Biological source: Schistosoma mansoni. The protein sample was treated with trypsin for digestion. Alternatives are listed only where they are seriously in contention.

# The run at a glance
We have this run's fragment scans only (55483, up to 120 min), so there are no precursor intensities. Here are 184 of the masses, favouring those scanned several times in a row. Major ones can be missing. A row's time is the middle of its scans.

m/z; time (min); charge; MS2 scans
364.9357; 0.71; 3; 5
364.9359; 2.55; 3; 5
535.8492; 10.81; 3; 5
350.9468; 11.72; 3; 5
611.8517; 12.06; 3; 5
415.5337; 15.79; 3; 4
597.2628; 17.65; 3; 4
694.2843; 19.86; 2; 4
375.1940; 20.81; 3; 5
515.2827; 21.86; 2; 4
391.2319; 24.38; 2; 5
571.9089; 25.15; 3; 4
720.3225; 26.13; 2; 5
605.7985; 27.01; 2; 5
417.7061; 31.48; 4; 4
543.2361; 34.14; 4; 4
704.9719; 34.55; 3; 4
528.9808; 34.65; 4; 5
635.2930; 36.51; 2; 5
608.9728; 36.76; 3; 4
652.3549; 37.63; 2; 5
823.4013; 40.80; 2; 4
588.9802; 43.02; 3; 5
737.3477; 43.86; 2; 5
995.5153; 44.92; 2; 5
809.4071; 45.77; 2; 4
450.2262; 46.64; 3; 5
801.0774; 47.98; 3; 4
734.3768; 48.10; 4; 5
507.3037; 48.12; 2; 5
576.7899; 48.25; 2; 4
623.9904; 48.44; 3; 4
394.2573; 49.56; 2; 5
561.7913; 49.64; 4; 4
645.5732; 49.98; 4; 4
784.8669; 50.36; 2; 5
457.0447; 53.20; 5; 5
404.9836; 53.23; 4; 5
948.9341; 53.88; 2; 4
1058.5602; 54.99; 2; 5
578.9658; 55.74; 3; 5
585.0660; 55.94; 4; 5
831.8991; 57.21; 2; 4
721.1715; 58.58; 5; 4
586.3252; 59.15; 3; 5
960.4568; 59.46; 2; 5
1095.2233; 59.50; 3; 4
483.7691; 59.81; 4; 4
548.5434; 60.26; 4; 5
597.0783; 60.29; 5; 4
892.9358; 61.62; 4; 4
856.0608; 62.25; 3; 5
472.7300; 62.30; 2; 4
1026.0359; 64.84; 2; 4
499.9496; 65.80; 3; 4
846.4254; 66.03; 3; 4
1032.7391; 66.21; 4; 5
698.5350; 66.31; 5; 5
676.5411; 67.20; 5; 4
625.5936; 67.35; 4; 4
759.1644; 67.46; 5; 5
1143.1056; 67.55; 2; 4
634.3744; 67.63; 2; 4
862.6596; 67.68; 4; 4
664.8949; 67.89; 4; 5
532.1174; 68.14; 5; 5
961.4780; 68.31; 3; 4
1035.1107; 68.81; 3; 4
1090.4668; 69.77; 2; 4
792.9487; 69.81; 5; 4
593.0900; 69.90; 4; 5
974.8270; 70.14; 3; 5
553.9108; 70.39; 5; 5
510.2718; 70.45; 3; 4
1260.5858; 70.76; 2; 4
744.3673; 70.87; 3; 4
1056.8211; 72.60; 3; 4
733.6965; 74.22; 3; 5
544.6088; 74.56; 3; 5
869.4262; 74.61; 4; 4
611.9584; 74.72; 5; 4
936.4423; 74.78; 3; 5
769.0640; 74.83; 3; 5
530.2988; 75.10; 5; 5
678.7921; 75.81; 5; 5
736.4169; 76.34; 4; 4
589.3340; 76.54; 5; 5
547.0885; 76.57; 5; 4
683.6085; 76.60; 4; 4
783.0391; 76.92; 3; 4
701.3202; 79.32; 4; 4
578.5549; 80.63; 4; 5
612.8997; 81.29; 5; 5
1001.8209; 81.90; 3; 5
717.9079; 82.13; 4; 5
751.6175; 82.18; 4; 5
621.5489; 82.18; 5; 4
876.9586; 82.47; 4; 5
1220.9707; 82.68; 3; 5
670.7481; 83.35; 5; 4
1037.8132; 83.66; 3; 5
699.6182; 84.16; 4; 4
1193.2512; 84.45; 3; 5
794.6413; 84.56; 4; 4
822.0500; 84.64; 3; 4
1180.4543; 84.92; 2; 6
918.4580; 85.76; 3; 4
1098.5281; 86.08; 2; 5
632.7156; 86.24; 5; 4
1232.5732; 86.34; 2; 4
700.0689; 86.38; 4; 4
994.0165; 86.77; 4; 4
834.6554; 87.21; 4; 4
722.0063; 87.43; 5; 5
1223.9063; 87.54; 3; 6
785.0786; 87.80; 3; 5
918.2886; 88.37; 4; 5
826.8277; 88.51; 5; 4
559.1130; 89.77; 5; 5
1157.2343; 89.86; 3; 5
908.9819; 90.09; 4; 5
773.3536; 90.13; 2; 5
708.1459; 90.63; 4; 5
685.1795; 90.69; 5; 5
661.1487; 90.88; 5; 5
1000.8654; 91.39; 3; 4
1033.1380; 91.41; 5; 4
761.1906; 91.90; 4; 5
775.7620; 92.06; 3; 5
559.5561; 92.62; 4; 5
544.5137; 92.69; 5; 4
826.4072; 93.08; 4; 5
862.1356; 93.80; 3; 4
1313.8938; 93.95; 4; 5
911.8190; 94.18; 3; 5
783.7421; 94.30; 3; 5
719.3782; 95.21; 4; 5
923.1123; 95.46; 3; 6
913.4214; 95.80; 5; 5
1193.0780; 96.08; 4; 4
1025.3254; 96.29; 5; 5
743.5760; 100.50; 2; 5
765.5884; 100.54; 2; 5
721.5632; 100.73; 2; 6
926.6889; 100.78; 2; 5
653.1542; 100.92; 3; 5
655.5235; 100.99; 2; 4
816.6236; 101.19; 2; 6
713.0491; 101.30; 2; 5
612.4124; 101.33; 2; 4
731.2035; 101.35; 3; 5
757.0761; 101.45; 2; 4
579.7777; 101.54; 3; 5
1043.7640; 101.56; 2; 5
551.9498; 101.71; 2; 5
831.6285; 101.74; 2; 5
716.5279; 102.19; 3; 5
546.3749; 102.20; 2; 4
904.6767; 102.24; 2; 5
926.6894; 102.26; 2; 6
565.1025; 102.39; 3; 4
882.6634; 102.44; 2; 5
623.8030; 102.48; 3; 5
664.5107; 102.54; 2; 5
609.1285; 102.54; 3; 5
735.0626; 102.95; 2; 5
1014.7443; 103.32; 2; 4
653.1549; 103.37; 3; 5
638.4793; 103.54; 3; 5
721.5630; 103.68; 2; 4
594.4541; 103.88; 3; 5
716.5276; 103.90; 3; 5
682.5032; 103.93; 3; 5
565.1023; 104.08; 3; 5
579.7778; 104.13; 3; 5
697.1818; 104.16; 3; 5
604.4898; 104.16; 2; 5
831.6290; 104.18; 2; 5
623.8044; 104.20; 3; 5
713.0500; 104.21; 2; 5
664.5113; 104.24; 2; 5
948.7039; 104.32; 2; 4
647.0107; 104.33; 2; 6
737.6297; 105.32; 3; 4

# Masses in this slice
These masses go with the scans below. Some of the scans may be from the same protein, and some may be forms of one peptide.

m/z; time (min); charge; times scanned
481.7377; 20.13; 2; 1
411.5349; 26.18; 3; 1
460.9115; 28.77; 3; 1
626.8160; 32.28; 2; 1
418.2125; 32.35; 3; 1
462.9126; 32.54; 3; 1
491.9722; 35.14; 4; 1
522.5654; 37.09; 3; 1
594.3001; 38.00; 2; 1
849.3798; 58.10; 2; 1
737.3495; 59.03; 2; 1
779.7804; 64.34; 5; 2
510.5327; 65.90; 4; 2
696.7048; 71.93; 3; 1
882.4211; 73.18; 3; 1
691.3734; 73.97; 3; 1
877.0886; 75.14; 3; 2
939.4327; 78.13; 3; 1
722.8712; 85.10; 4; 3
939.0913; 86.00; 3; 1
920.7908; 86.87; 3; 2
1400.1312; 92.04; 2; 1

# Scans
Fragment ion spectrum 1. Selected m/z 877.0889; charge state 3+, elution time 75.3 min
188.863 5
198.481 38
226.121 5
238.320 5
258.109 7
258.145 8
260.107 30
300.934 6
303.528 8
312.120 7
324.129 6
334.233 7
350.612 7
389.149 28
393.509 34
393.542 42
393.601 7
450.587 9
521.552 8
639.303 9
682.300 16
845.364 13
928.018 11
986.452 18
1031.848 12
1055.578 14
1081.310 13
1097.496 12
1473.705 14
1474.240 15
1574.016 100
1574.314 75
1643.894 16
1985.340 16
ID: MQEAPVSDLGKDVVMALYDYQEK
Estimated probability: 0.60
Other possibilities: other (0.40)
Protein: Spectrin alpha chain (A0A5K4F8H0), if the peptide is right
Labelled peaks: 260.107 (b2), 389.149 (b3), 682.300 (y5), 1473.705 (y12), 845.364 (y6), 258.145 (y2-H2O)

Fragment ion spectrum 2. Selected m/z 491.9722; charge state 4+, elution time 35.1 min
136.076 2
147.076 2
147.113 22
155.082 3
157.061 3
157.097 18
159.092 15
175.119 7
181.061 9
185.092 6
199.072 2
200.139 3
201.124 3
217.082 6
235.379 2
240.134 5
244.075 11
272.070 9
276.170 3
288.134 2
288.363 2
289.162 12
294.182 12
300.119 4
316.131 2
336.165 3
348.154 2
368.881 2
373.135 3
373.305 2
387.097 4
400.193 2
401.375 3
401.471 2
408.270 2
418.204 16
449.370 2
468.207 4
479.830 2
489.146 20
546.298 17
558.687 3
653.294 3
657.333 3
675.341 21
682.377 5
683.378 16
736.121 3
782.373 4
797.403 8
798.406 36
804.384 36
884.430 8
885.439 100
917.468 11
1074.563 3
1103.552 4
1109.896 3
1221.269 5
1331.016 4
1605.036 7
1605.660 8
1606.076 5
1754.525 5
ID: EC(cam)DEAKEWIEEKENR
Estimated probability: 0.99
Protein: Spectrin alpha chain (A0A5K4F8H0)
Labelled peaks: 804.384 (y6), 675.341 (y5), 546.298 (y4), 418.204 (y3), 159.092 (imm(W)), 289.162 (y2), 917.468 (y7), 272.070 (b2-H2O), 175.119 (y1), 1103.552 (y8), 387.097 (b3-H2O), 657.333 (y5-H2O), 400.193 (y3-H2O)

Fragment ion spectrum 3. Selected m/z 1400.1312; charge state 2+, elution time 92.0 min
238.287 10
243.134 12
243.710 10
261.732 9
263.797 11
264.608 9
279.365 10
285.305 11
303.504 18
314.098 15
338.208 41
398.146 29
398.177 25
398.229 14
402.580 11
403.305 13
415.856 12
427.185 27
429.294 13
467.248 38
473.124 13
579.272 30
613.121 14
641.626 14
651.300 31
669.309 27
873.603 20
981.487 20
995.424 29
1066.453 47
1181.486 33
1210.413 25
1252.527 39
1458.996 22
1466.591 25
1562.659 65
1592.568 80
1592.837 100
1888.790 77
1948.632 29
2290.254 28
ID: (pyro)-QLLEDSLQAQQYFADASEAESWMR
Estimated probability: 0.90
Protein: Spectrin alpha chain (A0A5K4F8H0)
Labelled peaks: 1562.659 (y13), 1066.453 (y9), 338.208 (b3), 1252.527 (y11), 467.248 (b4), 1181.486 (y10), 651.300 (b6-H2O), 579.272 (y4), 995.424 (y8), 669.309 (b6), 981.487 (b9)

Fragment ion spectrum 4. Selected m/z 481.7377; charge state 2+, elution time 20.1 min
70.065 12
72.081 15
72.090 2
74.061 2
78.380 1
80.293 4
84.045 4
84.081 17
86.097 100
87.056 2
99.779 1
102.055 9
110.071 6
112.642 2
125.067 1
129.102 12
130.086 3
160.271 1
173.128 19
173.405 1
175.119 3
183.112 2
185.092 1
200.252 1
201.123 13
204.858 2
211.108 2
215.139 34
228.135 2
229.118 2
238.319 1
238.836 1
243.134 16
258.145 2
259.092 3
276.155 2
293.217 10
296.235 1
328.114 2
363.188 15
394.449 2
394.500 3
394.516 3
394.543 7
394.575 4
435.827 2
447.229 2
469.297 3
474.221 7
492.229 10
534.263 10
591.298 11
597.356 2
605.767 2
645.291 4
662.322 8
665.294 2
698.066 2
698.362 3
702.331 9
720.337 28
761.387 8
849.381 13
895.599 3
ID: LEEVESEK
Estimated probability: 0.99
Protein: Spectrin alpha chain (A0A5K4F8H0)
Labelled peaks: 86.097 (imm(L/I)), 215.139 (a2), 720.337 (y6), 84.081 (imm(K-NH3)), 243.134 (b2), 363.188 (y3), 72.081 (imm(V)), 849.381 (y7), 201.123 (internal-EV-CO), 129.102 (y1-H2O), 591.298 (y5), 492.229 (y4), 702.331 (y6-H2O), 102.055 (imm(E)), 474.221 (y4-H2O), 84.045 (imm(E-H2O)), 130.086 (y1-NH3), 259.092 (internal-EE), 229.118 (internal-EV), 211.108 (internal-EV-H2O), 258.145 (y2-H2O), 276.155 (y2)

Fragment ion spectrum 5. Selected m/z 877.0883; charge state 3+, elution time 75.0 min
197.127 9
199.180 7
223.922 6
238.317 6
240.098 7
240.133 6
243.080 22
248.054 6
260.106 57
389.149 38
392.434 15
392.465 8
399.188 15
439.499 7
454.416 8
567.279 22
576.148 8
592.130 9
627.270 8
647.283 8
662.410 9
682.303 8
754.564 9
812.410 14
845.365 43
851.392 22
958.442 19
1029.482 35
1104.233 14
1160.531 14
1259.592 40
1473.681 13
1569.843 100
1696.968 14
ID: MQEAPVSDLGKDVVMALYDYQEK
Estimated probability: 0.90
Protein: Spectrin alpha chain (A0A5K4F8H0)
Labelled peaks: 260.106 (b2), 845.365 (y6), 1259.592 (y10), 389.149 (b3), 1029.482 (y8), 243.080 (b2-NH3), 567.279 (y4), 958.442 (y7), 399.188 (internal-PVSD), 1160.531 (y9), 1473.681 (y12), 197.127 (internal-PV), 682.303 (y5)

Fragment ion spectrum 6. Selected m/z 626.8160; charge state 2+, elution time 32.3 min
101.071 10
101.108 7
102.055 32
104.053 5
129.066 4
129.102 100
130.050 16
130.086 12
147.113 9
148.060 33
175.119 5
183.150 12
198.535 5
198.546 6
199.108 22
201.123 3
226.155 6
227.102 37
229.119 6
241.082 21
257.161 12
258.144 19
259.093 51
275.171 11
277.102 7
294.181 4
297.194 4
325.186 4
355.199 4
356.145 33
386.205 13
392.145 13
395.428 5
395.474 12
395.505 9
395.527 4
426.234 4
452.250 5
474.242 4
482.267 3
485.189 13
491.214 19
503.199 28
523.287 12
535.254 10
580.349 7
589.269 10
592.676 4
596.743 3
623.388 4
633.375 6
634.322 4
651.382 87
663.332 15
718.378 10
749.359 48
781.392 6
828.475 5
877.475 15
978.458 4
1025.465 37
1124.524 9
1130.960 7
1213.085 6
ID: KVDEFVMEQK
Estimated probability: 0.99
Protein: Spectrin alpha chain (A0A5K4F8H0)
Labelled peaks: 129.102 (y1-H2O), 1025.465 (y8), 102.055 (imm(E)), 258.144 (y2-NH3), 386.205 (y3-H2O), 130.086 (y1-NH3), 257.161 (y2-H2O), 275.171 (y2), 718.378 (b6), 101.071 (imm(Q)), 535.254 (y4), 147.113 (y1), 1124.524 (y9), 101.108 (a1), 781.392 (y6), 104.053 (imm(M)), 978.458 (b8), 634.322 (y5), 325.186 (b3-H2O)

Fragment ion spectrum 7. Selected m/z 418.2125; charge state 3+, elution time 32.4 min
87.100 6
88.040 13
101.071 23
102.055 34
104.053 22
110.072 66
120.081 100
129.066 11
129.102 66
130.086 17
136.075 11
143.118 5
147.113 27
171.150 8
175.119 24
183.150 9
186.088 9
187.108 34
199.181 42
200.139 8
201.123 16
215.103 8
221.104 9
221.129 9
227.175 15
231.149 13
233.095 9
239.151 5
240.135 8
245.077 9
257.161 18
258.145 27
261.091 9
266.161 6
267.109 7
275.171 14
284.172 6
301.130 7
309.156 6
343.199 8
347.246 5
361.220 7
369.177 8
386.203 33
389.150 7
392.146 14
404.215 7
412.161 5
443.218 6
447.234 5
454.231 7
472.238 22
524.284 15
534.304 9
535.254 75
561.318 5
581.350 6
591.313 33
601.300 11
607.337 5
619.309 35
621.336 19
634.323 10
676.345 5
The same neutral mass as scan 6, at another charge and at about the same time. Recurring here: scan 6's y1, y2, y4 and y5.
ID: KVDEFVMEQK
Estimated probability: 0.99
Protein: Spectrin alpha chain (A0A5K4F8H0)
Labelled peaks: 120.081 (imm(F)), 535.254 (y4), 129.102 (y1-H2O), 619.309 (b5), 102.055 (imm(E)), 386.203 (y3-H2O), 591.313 (a5), 258.145 (y2-NH3), 147.113 (y1), 101.071 (imm(Q)), 472.238 (b4), 104.053 (imm(M)), 257.161 (y2-H2O), 130.086 (y1-NH3), 275.171 (y2), 392.146 (internal-DEF), 88.040 (imm(D)), 601.300 (b5-H2O), 634.323 (y5), 343.199 (b3), 454.231 (b4-H2O), 404.215 (y3), 389.150 (internal-MEQ), 309.156 (y5-NH3++)

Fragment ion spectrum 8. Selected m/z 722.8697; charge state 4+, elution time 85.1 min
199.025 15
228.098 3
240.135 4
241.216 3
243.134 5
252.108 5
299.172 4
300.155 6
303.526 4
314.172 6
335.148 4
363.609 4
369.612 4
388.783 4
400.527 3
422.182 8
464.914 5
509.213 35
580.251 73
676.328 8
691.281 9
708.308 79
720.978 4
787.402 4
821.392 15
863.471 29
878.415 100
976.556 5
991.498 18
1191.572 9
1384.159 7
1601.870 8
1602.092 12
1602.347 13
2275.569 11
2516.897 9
ID: KHNALLADIEAYGSTIEALGIQASSC(cam)R
Estimated probability: 0.90
Protein: Spectrin alpha chain (A0A5K4F8H0)
Labelled peaks: 878.415 (y8), 708.308 (y6), 580.251 (y5), 509.213 (y4), 863.471 (b8), 991.498 (y9), 821.392 (y7), 691.281 (y6-NH3), 1191.572 (y11), 422.182 (y3), 300.155 (internal-LAD), 314.172 (internal-IEA), 252.108 (internal-HN), 243.134 (internal-IE), 976.556 (b9), 299.172 (internal-NAL), 335.148 (y2)

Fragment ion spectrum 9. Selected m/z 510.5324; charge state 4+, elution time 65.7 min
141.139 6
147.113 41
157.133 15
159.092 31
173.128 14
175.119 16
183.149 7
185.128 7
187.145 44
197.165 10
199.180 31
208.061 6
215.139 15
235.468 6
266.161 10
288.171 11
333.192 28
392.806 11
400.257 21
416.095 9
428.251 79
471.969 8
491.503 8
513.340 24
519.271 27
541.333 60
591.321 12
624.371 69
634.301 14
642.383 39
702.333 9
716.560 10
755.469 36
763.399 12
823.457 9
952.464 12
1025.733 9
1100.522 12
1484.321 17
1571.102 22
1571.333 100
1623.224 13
ID: KGEILTLLASNHKDWWK
Estimated probability: 0.99
Protein: Spectrin alpha chain (A0A5K4F8H0)
Labelled peaks: 428.251 (b4), 624.371 (b6-H2O), 541.333 (b5), 187.145 (internal-LT-CO), 147.113 (y1), 642.383 (b6), 755.469 (b7), 159.092 (imm(W)), 333.192 (y2), 519.271 (y3), 513.340 (a5), 400.257 (a4), 215.139 (internal-LT), 157.133 (internal-LA-CO), 634.301 (y4), 1100.522 (y8), 266.161 (internal-HK), 185.128 (internal-LA)

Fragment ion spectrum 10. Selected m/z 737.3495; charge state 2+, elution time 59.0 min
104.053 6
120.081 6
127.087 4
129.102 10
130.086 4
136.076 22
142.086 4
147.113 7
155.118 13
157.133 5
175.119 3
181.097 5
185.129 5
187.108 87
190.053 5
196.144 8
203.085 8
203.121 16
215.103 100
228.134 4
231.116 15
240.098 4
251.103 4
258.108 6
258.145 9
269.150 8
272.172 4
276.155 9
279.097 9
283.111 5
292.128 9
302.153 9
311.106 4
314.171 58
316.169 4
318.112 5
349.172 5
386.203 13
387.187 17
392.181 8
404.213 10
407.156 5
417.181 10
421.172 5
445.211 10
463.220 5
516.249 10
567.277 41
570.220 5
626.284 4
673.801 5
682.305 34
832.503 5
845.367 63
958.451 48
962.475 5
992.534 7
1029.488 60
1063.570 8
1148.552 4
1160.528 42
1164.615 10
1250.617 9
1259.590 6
Against scan 5, the neutral mass is about 1155.56 Da lighter. The peaks in common include scan 5's y4, y5, y6, y7, y8, y9 and y10.
ID: DVVMALYDYQEK
Estimated probability: 0.99
Protein: Spectrin alpha chain (A0A5K4F8H0)
Labelled peaks: 215.103 (b2), 187.108 (a2), 845.367 (y6), 1029.488 (y8), 314.171 (b3), 958.451 (y7), 1160.528 (y9), 567.277 (y4), 682.305 (y5), 136.076 (imm(Y)), 387.187 (y3-NH3), 203.121 (internal-VM-CO), 231.116 (internal-VM), 386.203 (y3-H2O), 445.211 (b4), 516.249 (b5), 129.102 (y1-H2O), 404.213 (y3), 292.128 (internal-YQ), 258.145 (y2-H2O), 302.153 (internal-VMA), 279.097 (internal-YD), 276.155 (y2), 392.181 (internal-LYD), 203.085 (internal-MA), 147.113 (y1), 104.053 (imm(M)), 258.108 (internal-QE), 1259.590 (y10), 407.156 (internal-DYQ), 463.220 (internal-ALYD), 570.220 (internal-YDYQ), 185.129 (internal-AL), 157.133 (internal-AL-CO), 421.172 (internal-YQE), 251.103 (internal-YD-CO), 240.098 (internal-QE-H2O), 316.169 (internal-MAL), 130.086 (y1-NH3)
Probably mixed in: M(ox)YTAC(cam)GAVFLLGR (2+), giving 175.119 (y1), 311.106 (b2), 832.503 (y8), 992.534 (y9), 1063.570 (y10), 1164.615 (y11)

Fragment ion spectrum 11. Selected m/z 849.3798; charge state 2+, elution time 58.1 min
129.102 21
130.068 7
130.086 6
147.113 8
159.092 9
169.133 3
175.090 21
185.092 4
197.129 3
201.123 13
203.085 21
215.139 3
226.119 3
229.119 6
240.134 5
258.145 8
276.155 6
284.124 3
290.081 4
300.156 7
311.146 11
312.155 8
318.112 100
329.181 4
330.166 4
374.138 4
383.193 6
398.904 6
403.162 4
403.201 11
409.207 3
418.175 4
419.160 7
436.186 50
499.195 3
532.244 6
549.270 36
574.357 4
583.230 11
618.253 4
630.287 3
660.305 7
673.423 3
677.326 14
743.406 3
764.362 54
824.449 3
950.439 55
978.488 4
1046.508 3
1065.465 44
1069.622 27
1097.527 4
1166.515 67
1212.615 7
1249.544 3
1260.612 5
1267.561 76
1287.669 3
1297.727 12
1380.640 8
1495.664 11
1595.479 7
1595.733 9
ID: MADLTTDWSQLC(cam)EK
Estimated probability: 0.99
Protein: Spectrin alpha chain (A0A5K4F8H0)
Labelled peaks: 318.112 (b3), 1267.561 (y10), 1166.515 (y9), 950.439 (y7), 764.362 (y6), 436.186 (y3), 1065.465 (y8), 549.270 (y4), 203.085 (b2), 175.090 (a2), 129.102 (y1-H2O), 677.326 (y5), 201.123 (internal-DL-CO), 1495.664 (y12), 159.092 (imm(W)), 1380.640 (y11), 258.145 (y2-H2O), 312.155 (internal-DLT-H2O), 147.113 (y1), 419.160 (y3-NH3), 660.305 (y5-NH3), 300.156 (internal-ADL), 130.086 (y1-NH3), 229.119 (internal-DL), 276.155 (y2), 532.244 (b5), 403.162 (internal-TDW), 418.175 (y3-H2O), 290.081 (internal-C(cam)E), 330.166 (internal-DLT), 329.181 (internal-SQL), 197.129 (internal-LT-H2O), 1249.544 (y10-H2O), 215.139 (internal-LT)
Probably mixed in: GSIGSPMPGELVTINVK (2+), giving 574.357 (y5), 630.287 (b7), 673.423 (y6), 1069.622 (y10)

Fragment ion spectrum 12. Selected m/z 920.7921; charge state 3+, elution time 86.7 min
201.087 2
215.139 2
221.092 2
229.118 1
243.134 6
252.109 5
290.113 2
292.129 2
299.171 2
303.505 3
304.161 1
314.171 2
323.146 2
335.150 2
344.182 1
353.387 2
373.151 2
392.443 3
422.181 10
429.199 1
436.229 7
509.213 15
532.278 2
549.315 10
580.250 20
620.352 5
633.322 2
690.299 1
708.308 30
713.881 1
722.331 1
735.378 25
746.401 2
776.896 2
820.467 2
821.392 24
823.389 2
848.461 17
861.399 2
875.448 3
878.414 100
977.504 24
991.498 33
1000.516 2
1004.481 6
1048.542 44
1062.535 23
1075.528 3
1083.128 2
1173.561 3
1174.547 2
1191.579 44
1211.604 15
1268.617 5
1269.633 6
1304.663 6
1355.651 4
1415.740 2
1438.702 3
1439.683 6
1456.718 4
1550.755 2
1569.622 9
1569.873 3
Relative to scan 8, this peptide measures about 128.10 Da lighter. The peaks in common include scan 8's y3, y4, y5, y6, y7, y8, y9 and y11. Shifted by that mass: that scan's b8 to 735.378 (b7 here), b9 to 848.461 (b8 here).
ID: HNALLADIEAYGSTIEALGIQASSC(cam)R
Estimated probability: 0.99
Protein: Spectrin alpha chain (A0A5K4F8H0)
Labelled peaks: 878.414 (y8), 1048.542 (b10), 1191.579 (y11), 991.498 (y9), 708.308 (y6), 735.378 (b7), 821.392 (y7), 977.504 (b9), 1062.535 (y10), 580.250 (y5), 848.461 (b8), 509.213 (y4), 1211.604 (b11), 549.315 (b5), 422.181 (y3), 436.229 (b4), 1439.683 (b14-NH3), 243.134 (internal-IE), 1304.663 (y12), 620.352 (b6), 1268.617 (b12), 252.109 (b2), 1355.651 (b13), 1438.702 (b14-H2O), 1173.561 (y11-H2O), 201.087 (internal-EA), 314.171 (internal-IEA), 323.146 (b3), 1174.547 (y11-NH3), 215.139 (internal-TI), 820.467 (a8), 221.092 (internal-YG), 335.150 (y2), 299.171 (internal-NAL), 292.129 (internal-AYG), 229.118 (internal-DI), 690.299 (y6-H2O), 344.182 (internal-TIE), 429.199 (internal-ADIE)

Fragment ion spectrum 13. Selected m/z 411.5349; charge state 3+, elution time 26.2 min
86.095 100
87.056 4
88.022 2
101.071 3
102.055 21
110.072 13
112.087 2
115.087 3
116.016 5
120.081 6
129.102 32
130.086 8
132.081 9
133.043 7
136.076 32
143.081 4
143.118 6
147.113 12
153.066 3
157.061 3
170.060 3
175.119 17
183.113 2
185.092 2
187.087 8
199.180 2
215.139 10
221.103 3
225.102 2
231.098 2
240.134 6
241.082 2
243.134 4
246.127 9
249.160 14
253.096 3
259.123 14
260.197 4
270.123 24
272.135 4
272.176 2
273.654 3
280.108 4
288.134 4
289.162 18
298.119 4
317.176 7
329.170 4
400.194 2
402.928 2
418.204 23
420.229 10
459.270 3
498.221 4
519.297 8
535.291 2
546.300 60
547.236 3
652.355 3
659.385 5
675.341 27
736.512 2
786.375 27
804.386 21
Relative to scan 2, this peptide measures about 732.28 Da lighter. Shared peaks include that scan's y1, y2, y3, y4, y5 and y6.
ID: EWIEEKENR
Estimated probability: 0.99
Protein: Spectrin alpha chain (A0A5K4F8H0)
Labelled peaks: 86.095 (imm(L/I)), 546.300 (y4), 675.341 (y5), 786.375 (y6-H2O), 418.204 (y3), 102.055 (a1), 804.386 (y6), 289.162 (y2), 175.119 (y1), 215.139 (internal-IE-CO), 243.134 (internal-IE), 87.056 (imm(N)), 272.135 (y2-NH3), 298.119 (b2-H2O), 288.134 (a2), 329.170 (y5-H2O++), 273.654 (y4++), 400.194 (y3-H2O), 112.087 (imm(R-NH3))

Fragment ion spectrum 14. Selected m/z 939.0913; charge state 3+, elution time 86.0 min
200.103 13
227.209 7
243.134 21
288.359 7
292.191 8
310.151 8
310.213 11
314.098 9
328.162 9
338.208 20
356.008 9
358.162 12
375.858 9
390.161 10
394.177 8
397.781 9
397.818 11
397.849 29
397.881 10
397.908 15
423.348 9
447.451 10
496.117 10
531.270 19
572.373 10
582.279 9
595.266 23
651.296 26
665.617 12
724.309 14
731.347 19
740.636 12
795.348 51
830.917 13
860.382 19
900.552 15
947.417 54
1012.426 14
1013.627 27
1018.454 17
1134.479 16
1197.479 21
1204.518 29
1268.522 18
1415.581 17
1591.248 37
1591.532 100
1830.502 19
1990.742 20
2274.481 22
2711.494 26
Compared with scan 3, the neutral mass is about 16.00 Da heavier. The peaks in common include scan 3's b3. Moved by the same mass: that scan's y4 to 595.266, y10 to 1197.479, y11 to 1268.522.
ID: (pyro)-QLLEDSLQAQQYFADASEAESWM(ox)R
Estimated probability: 0.90
Protein: Spectrin alpha chain (A0A5K4F8H0)
Labelled peaks: 947.417 (y8-CH4SO), 795.348 (y6), 1204.518 (y11-CH4SO), 651.296 (b6-H2O), 595.266 (y4), 1197.479 (y10), 338.208 (b3), 731.347 (y6-CH4SO), 531.270 (y4-CH4SO), 1268.522 (y11), 1415.581 (y12), 1018.454 (y9-CH4SO), 724.309 (y5), 358.162 (internal-LED), 310.213 (a3), 582.279 (b5), 328.162 (internal-QAQ)

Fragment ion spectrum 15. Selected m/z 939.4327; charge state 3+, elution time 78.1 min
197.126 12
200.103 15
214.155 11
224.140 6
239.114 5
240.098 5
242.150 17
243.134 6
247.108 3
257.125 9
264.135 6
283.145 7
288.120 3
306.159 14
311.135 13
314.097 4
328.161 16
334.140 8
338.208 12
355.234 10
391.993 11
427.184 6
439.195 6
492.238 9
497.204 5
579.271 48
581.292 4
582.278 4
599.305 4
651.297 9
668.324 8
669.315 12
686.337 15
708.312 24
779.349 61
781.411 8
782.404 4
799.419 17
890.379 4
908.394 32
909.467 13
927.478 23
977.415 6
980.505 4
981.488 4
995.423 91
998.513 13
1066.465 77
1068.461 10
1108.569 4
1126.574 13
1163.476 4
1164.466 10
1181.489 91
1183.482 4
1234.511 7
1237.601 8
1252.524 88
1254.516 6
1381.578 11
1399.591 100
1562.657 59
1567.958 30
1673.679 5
Compared with scan 3, this peptide measures about 17.03 Da heavier. The peaks in common include that scan's y4, y8, y9, y10, y11 and y13. Shifted by that mass: that scan's b3 to 355.234, b6 to 686.337, b9 to 998.513.
ID: QLLEDSLQAQQYFADASEAESWMR
Estimated probability: 0.99
Protein: Spectrin alpha chain (A0A5K4F8H0)
Labelled peaks: 1399.591 (y12), 995.423 (y8), 1181.489 (y10), 1252.524 (y11), 1066.465 (y9), 779.349 (y6), 1562.657 (y13), 579.271 (y4), 908.394 (y7), 708.312 (y5), 927.478 (b8), 242.150 (b2), 799.419 (b7), 328.161 (internal-QAQ), 200.103 (internal-QA), 686.337 (b6), 306.159 (y2), 1126.574 (b10), 998.513 (b9), 909.467 (b8-H2O), 338.208 (b3-NH3), 669.315 (b6-NH3), 1381.578 (y12-H2O), 214.155 (a2), 355.234 (b3), 1164.466 (y10-NH3), 492.238 (y3), 257.125 (internal-QQ), 668.324 (b6-H2O), 1237.601 (b11-NH3), 781.411 (b7-H2O), 334.140 (internal-FAD), 1234.511 (y11-H2O), 439.195 (internal-QYF), 977.415 (y8-H2O), 243.134 (internal-LE), 224.140 (b2-H2O), 497.204 (internal-YFAD), 1673.679 (y14-NH3), 890.379 (y7-H2O), 1163.476 (y10-H2O), 599.305 (b5), 1108.569 (b10-H2O), 582.278 (b5-NH3), 981.488 (b9-NH3), 980.505 (b9-H2O), 581.292 (b5-H2O), 288.120 (internal-ASE)

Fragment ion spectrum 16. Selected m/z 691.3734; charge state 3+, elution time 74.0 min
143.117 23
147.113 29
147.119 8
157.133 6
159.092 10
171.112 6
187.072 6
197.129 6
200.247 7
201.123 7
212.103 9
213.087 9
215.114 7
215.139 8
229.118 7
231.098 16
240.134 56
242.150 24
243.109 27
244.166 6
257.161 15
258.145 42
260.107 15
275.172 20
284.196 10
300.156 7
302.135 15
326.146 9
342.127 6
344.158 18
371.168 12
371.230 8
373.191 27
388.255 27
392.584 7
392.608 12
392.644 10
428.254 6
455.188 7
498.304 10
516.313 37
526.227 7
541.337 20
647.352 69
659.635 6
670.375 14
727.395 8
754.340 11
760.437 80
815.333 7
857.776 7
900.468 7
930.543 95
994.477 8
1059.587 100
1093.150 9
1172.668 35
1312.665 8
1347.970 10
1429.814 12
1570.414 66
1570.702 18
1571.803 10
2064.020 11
ID: GGQTEAVEKIEGIIMQLQK
Estimated probability: 0.99
Protein: Spectrin alpha chain (A0A5K4F8H0)
Labelled peaks: 1059.587 (y9), 930.543 (y8), 760.437 (y6), 647.352 (y5), 258.145 (y2-NH3), 516.313 (y4), 1172.668 (y10), 147.113 (y1), 243.109 (b3), 373.191 (internal-IMQ), 388.255 (y3), 242.150 (internal-QL), 143.117 (internal-AV-CO), 275.172 (y2), 344.158 (b4), 231.098 (internal-TE), 257.161 (y2-H2O), 260.107 (internal-MQ), 302.135 (internal-TEA), 1429.814 (y12), 754.340 (b8-H2O), 498.304 (y4-H2O), 284.196 (internal-GII), 213.087 (internal-TE-H2O), 326.146 (b4-H2O), 1312.665 (b13), 371.230 (y3-NH3), 229.118 (internal-VE), 300.156 (internal-EAV), 201.123 (internal-VE-CO), 455.188 (b5-H2O), 526.227 (b6-H2O), 215.114 (a3), 171.112 (internal-AV), 187.072 (internal-EG)

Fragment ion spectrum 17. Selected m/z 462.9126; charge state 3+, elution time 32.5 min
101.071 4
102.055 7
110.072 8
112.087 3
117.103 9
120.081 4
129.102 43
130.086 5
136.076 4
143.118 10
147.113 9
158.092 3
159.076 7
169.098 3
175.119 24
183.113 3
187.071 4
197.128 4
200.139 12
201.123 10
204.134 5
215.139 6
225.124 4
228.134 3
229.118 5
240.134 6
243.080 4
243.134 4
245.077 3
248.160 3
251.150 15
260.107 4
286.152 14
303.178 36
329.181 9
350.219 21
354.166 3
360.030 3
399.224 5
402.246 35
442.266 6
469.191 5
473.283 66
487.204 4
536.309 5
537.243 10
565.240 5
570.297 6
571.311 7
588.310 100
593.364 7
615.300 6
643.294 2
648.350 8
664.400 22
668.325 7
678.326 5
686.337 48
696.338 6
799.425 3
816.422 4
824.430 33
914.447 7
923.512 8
ID: AKELEDIDAVQR
Estimated probability: 0.98
Protein: Spectrin alpha chain (A0A5K4F8H0)
Labelled peaks: 588.310 (y5), 473.283 (y4), 686.337 (b6), 303.178 (y2), 402.246 (y3), 175.119 (y1), 200.139 (b2), 201.123 (internal-DI-CO), 329.181 (b3), 571.311 (b5), 102.055 (imm(E)), 159.076 (internal-DA-CO), 914.447 (b8), 668.325 (b6-H2O), 215.139 (internal-EL-CO), 442.266 (b4), 570.297 (y5-H2O), 399.224 (internal-IDAV), 229.118 (internal-DI), 187.071 (internal-DA), 101.071 (imm(Q)), 487.204 (internal-ELED), 225.124 (internal-EL-H2O), 243.134 (internal-EL), 816.422 (y7), 228.134 (internal-VQ), 245.077 (internal-ED), 183.113 (b2-NH3), 112.087 (imm(R-NH3)), 799.425 (b7), 158.092 (y1-NH3)

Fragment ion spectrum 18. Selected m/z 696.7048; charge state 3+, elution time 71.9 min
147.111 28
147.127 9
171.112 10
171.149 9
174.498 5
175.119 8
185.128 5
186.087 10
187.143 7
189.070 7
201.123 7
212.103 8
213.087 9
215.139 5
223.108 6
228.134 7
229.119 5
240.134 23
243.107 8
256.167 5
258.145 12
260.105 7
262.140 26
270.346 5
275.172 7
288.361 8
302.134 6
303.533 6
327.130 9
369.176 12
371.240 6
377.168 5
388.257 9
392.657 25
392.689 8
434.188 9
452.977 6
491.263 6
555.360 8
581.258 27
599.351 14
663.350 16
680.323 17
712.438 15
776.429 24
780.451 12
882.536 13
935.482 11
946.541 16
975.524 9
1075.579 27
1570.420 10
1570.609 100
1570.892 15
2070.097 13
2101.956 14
Against scan 16, the neutral mass is about 15.99 Da heavier. Shared peaks include scan 16's b3, y1, y2 and y3. Moved by the same mass: scan 16's y5 to 663.350, y6 to 776.429, y8 to 946.541, y9 to 1075.579.
ID: GGQTEAVEKIEGIIM(ox)QLQK
Estimated probability: 0.90
Protein: Spectrin alpha chain (A0A5K4F8H0)
Labelled peaks: 147.111 (y1), 1075.579 (y9), 776.429 (y6), 946.541 (y8), 663.350 (y5), 712.438 (y6-CH4SO), 599.351 (y5-CH4SO), 882.536 (y8-CH4SO), 258.145 (y2-NH3), 388.257 (y3), 327.130 (b4-NH3), 243.107 (b3), 275.172 (y2), 302.134 (internal-TEA)

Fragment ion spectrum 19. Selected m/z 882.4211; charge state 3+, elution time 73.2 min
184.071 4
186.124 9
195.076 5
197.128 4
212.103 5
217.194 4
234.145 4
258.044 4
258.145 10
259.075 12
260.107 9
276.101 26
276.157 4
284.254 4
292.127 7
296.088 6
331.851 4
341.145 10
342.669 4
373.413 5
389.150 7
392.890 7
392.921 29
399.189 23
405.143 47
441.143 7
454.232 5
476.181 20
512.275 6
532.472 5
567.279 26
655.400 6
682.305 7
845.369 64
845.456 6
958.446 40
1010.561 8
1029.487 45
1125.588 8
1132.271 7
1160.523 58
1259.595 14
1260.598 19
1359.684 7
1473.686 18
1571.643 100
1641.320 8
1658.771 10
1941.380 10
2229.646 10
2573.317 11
Against scan 5, this peptide measures about 16.00 Da heavier. Recurring here: scan 5's y4, y5, y6, y7, y8, y9, y10 and y12. Shifted by that mass: scan 5's b2 to 276.101, b3 to 405.143.
ID: M(ox)QEAPVSDLGKDVVMALYDYQEK
Estimated probability: 0.99
Protein: Spectrin alpha chain (A0A5K4F8H0)
Labelled peaks: 845.369 (y6), 1160.523 (y9), 405.143 (b3), 1029.487 (y8), 958.446 (y7), 276.101 (b2), 567.279 (y4), 399.189 (internal-PVSD), 476.181 (b4), 1260.598 (y10 isotope), 1473.686 (y12), 1259.595 (y10), 259.075 (b2-NH3), 258.145 (y2-H2O), 341.145 (b3-CH4SO), 186.124 (internal-GK), 292.127 (internal-YQ), 682.305 (y5), 212.103 (b2-CH4SO), 276.157 (y2), 197.128 (internal-PV)

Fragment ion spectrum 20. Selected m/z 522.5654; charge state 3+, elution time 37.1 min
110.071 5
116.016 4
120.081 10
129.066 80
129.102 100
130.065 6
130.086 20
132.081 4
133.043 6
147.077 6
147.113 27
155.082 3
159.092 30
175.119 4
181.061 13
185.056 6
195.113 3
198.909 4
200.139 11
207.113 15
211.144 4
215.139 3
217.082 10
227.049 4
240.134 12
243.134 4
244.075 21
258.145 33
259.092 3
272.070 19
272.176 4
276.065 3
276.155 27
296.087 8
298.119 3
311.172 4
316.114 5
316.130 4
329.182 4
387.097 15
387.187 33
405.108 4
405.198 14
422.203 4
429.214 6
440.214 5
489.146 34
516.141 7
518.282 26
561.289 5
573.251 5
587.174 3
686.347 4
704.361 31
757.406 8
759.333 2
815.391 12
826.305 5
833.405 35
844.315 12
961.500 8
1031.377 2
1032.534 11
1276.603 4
Compared with scan 2, the neutral mass is about 399.19 Da lighter. Shifted by that mass: that scan's y4 to 147.113 (y1 here), y5 to 276.155 (y2 here), y6 to 405.198 (y3 here), y7 to 518.282 (y4 here), y8 to 704.361 (y5 here).
ID: EC(cam)DEAKEWIEEK
Estimated probability: 0.99
Protein: Spectrin alpha chain (A0A5K4F8H0)
Labelled peaks: 129.102 (y1-H2O), 833.405 (y6), 258.145 (y2-H2O), 387.187 (y3-H2O), 704.361 (y5), 159.092 (imm(W)), 147.113 (y1), 276.155 (y2), 518.282 (y4), 130.086 (y1-NH3), 272.070 (b2-H2O), 387.097 (b3-H2O), 405.198 (y3), 844.315 (b7-H2O), 815.391 (y6-H2O), 200.139 (internal-AK), 1032.534 (y8), 961.500 (y7), 516.141 (b4-H2O), 133.043 (imm(C(cam))), 429.214 (internal-EWI), 316.114 (internal-DEA), 316.130 (internal-EW), 405.108 (b3), 329.182 (internal-EAK), 311.172 (internal-EAK-H2O), 686.347 (y5-H2O), 243.134 (internal-IE), 1276.603 (y10), 587.174 (b5-H2O), 298.119 (internal-EW-H2O), 259.092 (internal-EE), 215.139 (internal-IE-CO), 276.065 (internal-C(cam)D), 1031.377 (b8-NH3)

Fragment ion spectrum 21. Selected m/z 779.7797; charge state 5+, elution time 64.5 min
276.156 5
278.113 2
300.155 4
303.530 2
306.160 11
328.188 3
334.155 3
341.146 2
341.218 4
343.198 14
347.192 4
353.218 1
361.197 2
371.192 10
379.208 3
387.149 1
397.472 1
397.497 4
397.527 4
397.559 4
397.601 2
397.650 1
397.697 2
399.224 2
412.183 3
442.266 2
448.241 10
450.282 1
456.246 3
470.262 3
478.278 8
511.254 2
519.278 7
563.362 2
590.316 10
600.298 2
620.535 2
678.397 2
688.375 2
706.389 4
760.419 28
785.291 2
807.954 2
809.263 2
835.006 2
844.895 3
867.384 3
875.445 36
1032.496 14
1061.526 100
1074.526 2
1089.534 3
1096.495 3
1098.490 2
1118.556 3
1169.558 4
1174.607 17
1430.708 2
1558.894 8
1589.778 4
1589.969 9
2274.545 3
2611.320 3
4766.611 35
ID: AADLVQIHPQDAEAIC(cam)THQEEINHLWDGLAATAEK
Estimated probability: 0.90
Protein: Spectrin alpha chain (A0A5K4F8H0)
Labelled peaks: 1061.526 (y10), 875.445 (y9), 760.419 (y8), 1174.607 (y11), 343.198 (y7-H2O++), 590.316 (y6), 448.241 (y4), 371.192 (b4), 478.278 (internal-VQIH), 519.278 (y5), 276.156 (y2), 347.192 (y3), 300.155 (internal-ADL), 341.218 (internal-LVQ), 328.188 (internal-DLV), 379.208 (internal-QIH), 470.262 (b5), 456.246 (internal-DLVQ), 412.183 (internal-PQDA), 399.224 (internal-ADLV), 442.266 (a5), 341.146 (internal-PQD), 387.149 (internal-QEE)

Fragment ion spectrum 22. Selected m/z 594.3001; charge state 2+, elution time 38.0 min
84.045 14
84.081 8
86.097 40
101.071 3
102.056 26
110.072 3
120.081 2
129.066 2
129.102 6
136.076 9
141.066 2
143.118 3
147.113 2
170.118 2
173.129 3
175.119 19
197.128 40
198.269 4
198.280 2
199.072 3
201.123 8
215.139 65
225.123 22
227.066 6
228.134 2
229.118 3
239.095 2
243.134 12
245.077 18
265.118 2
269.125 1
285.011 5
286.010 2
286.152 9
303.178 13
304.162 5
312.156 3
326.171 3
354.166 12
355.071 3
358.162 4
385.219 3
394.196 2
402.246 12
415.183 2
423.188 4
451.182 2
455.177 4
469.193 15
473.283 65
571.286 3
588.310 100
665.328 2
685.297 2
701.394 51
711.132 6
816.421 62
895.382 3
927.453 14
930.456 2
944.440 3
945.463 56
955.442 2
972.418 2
Relative to scan 17, this peptide measures about 199.13 Da lighter. The peaks in common include scan 17's y1, y2, y3, y4, y5 and y7. Shifted by that mass: scan 17's b4 to 243.134 (b2 here).
ID: ELEDIDAVQR
Estimated probability: 0.99
Protein: Spectrin alpha chain (A0A5K4F8H0)
Labelled peaks: 588.310 (y5), 215.139 (a2), 473.283 (y4), 816.421 (y7), 945.463 (y8), 701.394 (y6), 86.097 (imm(L/I)), 102.056 (a1), 225.123 (b2-H2O), 175.119 (y1), 245.077 (internal-ED), 469.193 (b4-H2O), 927.453 (y8-H2O), 84.045 (imm(E-H2O)), 303.178 (y2), 243.134 (b2), 402.246 (y3), 354.166 (b3-H2O), 286.152 (y2-NH3), 201.123 (internal-DI-CO), 227.066 (internal-ED-H2O), 358.162 (internal-LED), 571.286 (y5-NH3), 101.071 (imm(Q)), 229.118 (internal-DI), 385.219 (y3-NH3), 228.134 (internal-VQ), 415.183 (internal-DIDA)

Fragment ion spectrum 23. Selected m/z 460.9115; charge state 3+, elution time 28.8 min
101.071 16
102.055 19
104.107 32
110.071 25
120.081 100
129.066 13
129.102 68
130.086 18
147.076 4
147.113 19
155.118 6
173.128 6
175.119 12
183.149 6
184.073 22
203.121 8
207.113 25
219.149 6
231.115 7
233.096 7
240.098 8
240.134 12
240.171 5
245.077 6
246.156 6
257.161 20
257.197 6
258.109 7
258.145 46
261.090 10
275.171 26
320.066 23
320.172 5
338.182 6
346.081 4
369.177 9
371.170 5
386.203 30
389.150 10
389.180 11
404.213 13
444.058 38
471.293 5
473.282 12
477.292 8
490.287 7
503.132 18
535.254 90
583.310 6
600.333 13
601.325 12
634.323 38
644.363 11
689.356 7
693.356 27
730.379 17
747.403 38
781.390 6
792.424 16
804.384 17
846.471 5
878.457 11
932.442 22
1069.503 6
Relative to scan 6, the neutral mass is about 128.10 Da heavier. Shared peaks include scan 6's y1, y2, y4, y5 and y6. Shifted by that mass: that scan's b6 to 846.471 (b7 here).
ID: KKVDEFVMEQK
Estimated probability: 0.99
Protein: Spectrin alpha chain (A0A5K4F8H0)
Labelled peaks: 120.081 (imm(F)), 535.254 (y4), 129.102 (b2++), 258.145 (y2-NH3), 634.323 (y5), 747.403 (b6), 386.203 (y3-H2O), 275.171 (y2), 257.161 (y2-H2O), 147.113 (y1), 102.055 (imm(E)), 130.086 (y1-NH3), 730.379 (b6-NH3), 101.071 (imm(Q)), 404.213 (y3), 600.333 (b5), 389.150 (internal-MEQ), 261.090 (internal-ME), 240.098 (internal-EQ-H2O), 203.121 (internal-VM-CO), 231.115 (internal-VM), 233.096 (internal-ME-CO), 258.109 (internal-EQ), 781.390 (y6), 583.310 (b5-NH3), 245.077 (internal-DE), 257.197 (b2), 846.471 (b7), 240.171 (b2-NH3), 471.293 (b4)

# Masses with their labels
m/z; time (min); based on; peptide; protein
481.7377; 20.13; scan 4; LEEVESEK; Spectrin alpha chain (A0A5K4F8H0)
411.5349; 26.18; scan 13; EWIEEKENR; Spectrin alpha chain (A0A5K4F8H0)
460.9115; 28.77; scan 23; KKVDEFVMEQK; Spectrin alpha chain (A0A5K4F8H0)
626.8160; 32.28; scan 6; KVDEFVMEQK; Spectrin alpha chain (A0A5K4F8H0)
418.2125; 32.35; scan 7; KVDEFVMEQK; Spectrin alpha chain (A0A5K4F8H0)
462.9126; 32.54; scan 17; AKELEDIDAVQR; Spectrin alpha chain (A0A5K4F8H0)
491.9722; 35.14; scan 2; EC(cam)DEAKEWIEEKENR; Spectrin alpha chain (A0A5K4F8H0)
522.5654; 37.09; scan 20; EC(cam)DEAKEWIEEK; Spectrin alpha chain (A0A5K4F8H0)
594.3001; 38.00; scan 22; ELEDIDAVQR; Spectrin alpha chain (A0A5K4F8H0)
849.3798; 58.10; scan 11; MADLTTDWSQLC(cam)EK; Spectrin alpha chain (A0A5K4F8H0)
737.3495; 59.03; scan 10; DVVMALYDYQEK; Spectrin alpha chain (A0A5K4F8H0)
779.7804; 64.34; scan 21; AADLVQIHPQDAEAIC(cam)THQEEINHLWDGLAATAEK; Spectrin alpha chain (A0A5K4F8H0)
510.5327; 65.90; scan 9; KGEILTLLASNHKDWWK; Spectrin alpha chain (A0A5K4F8H0)
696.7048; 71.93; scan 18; GGQTEAVEKIEGIIM(ox)QLQK; Spectrin alpha chain (A0A5K4F8H0)
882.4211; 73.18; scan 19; M(ox)QEAPVSDLGKDVVMALYDYQEK; Spectrin alpha chain (A0A5K4F8H0)
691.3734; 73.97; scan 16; GGQTEAVEKIEGIIMQLQK; Spectrin alpha chain (A0A5K4F8H0)
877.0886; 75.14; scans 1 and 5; MQEAPVSDLGKDVVMALYDYQEK; Spectrin alpha chain (A0A5K4F8H0)
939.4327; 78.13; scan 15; QLLEDSLQAQQYFADASEAESWMR; Spectrin alpha chain (A0A5K4F8H0)
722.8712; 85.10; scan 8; KHNALLADIEAYGSTIEALGIQASSC(cam)R; Spectrin alpha chain (A0A5K4F8H0)
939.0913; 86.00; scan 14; (pyro)-QLLEDSLQAQQYFADASEAESWM(ox)R; Spectrin alpha chain (A0A5K4F8H0)
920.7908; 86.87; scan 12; HNALLADIEAYGSTIEALGIQASSC(cam)R; Spectrin alpha chain (A0A5K4F8H0)
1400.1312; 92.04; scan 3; (pyro)-QLLEDSLQAQQYFADASEAESWMR; Spectrin alpha chain (A0A5K4F8H0)

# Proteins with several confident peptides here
- Scans 2, 3, 4, 5, 6, 7, 8, 9, 10, 11, 12, 13, 14, 15, 16, 17, 18, 19, 20, 21, 22 and 23: 17 peptides of Spectrin alpha chain (A0A5K4F8H0). These scans cover residues 867-880, 886-909, 933-982, 991-1007, 1105-1123, 1142-1160, 1173-1184, 1188-1202 and 1243-1277 of its 2413 residues. Scan 1 may belong here too.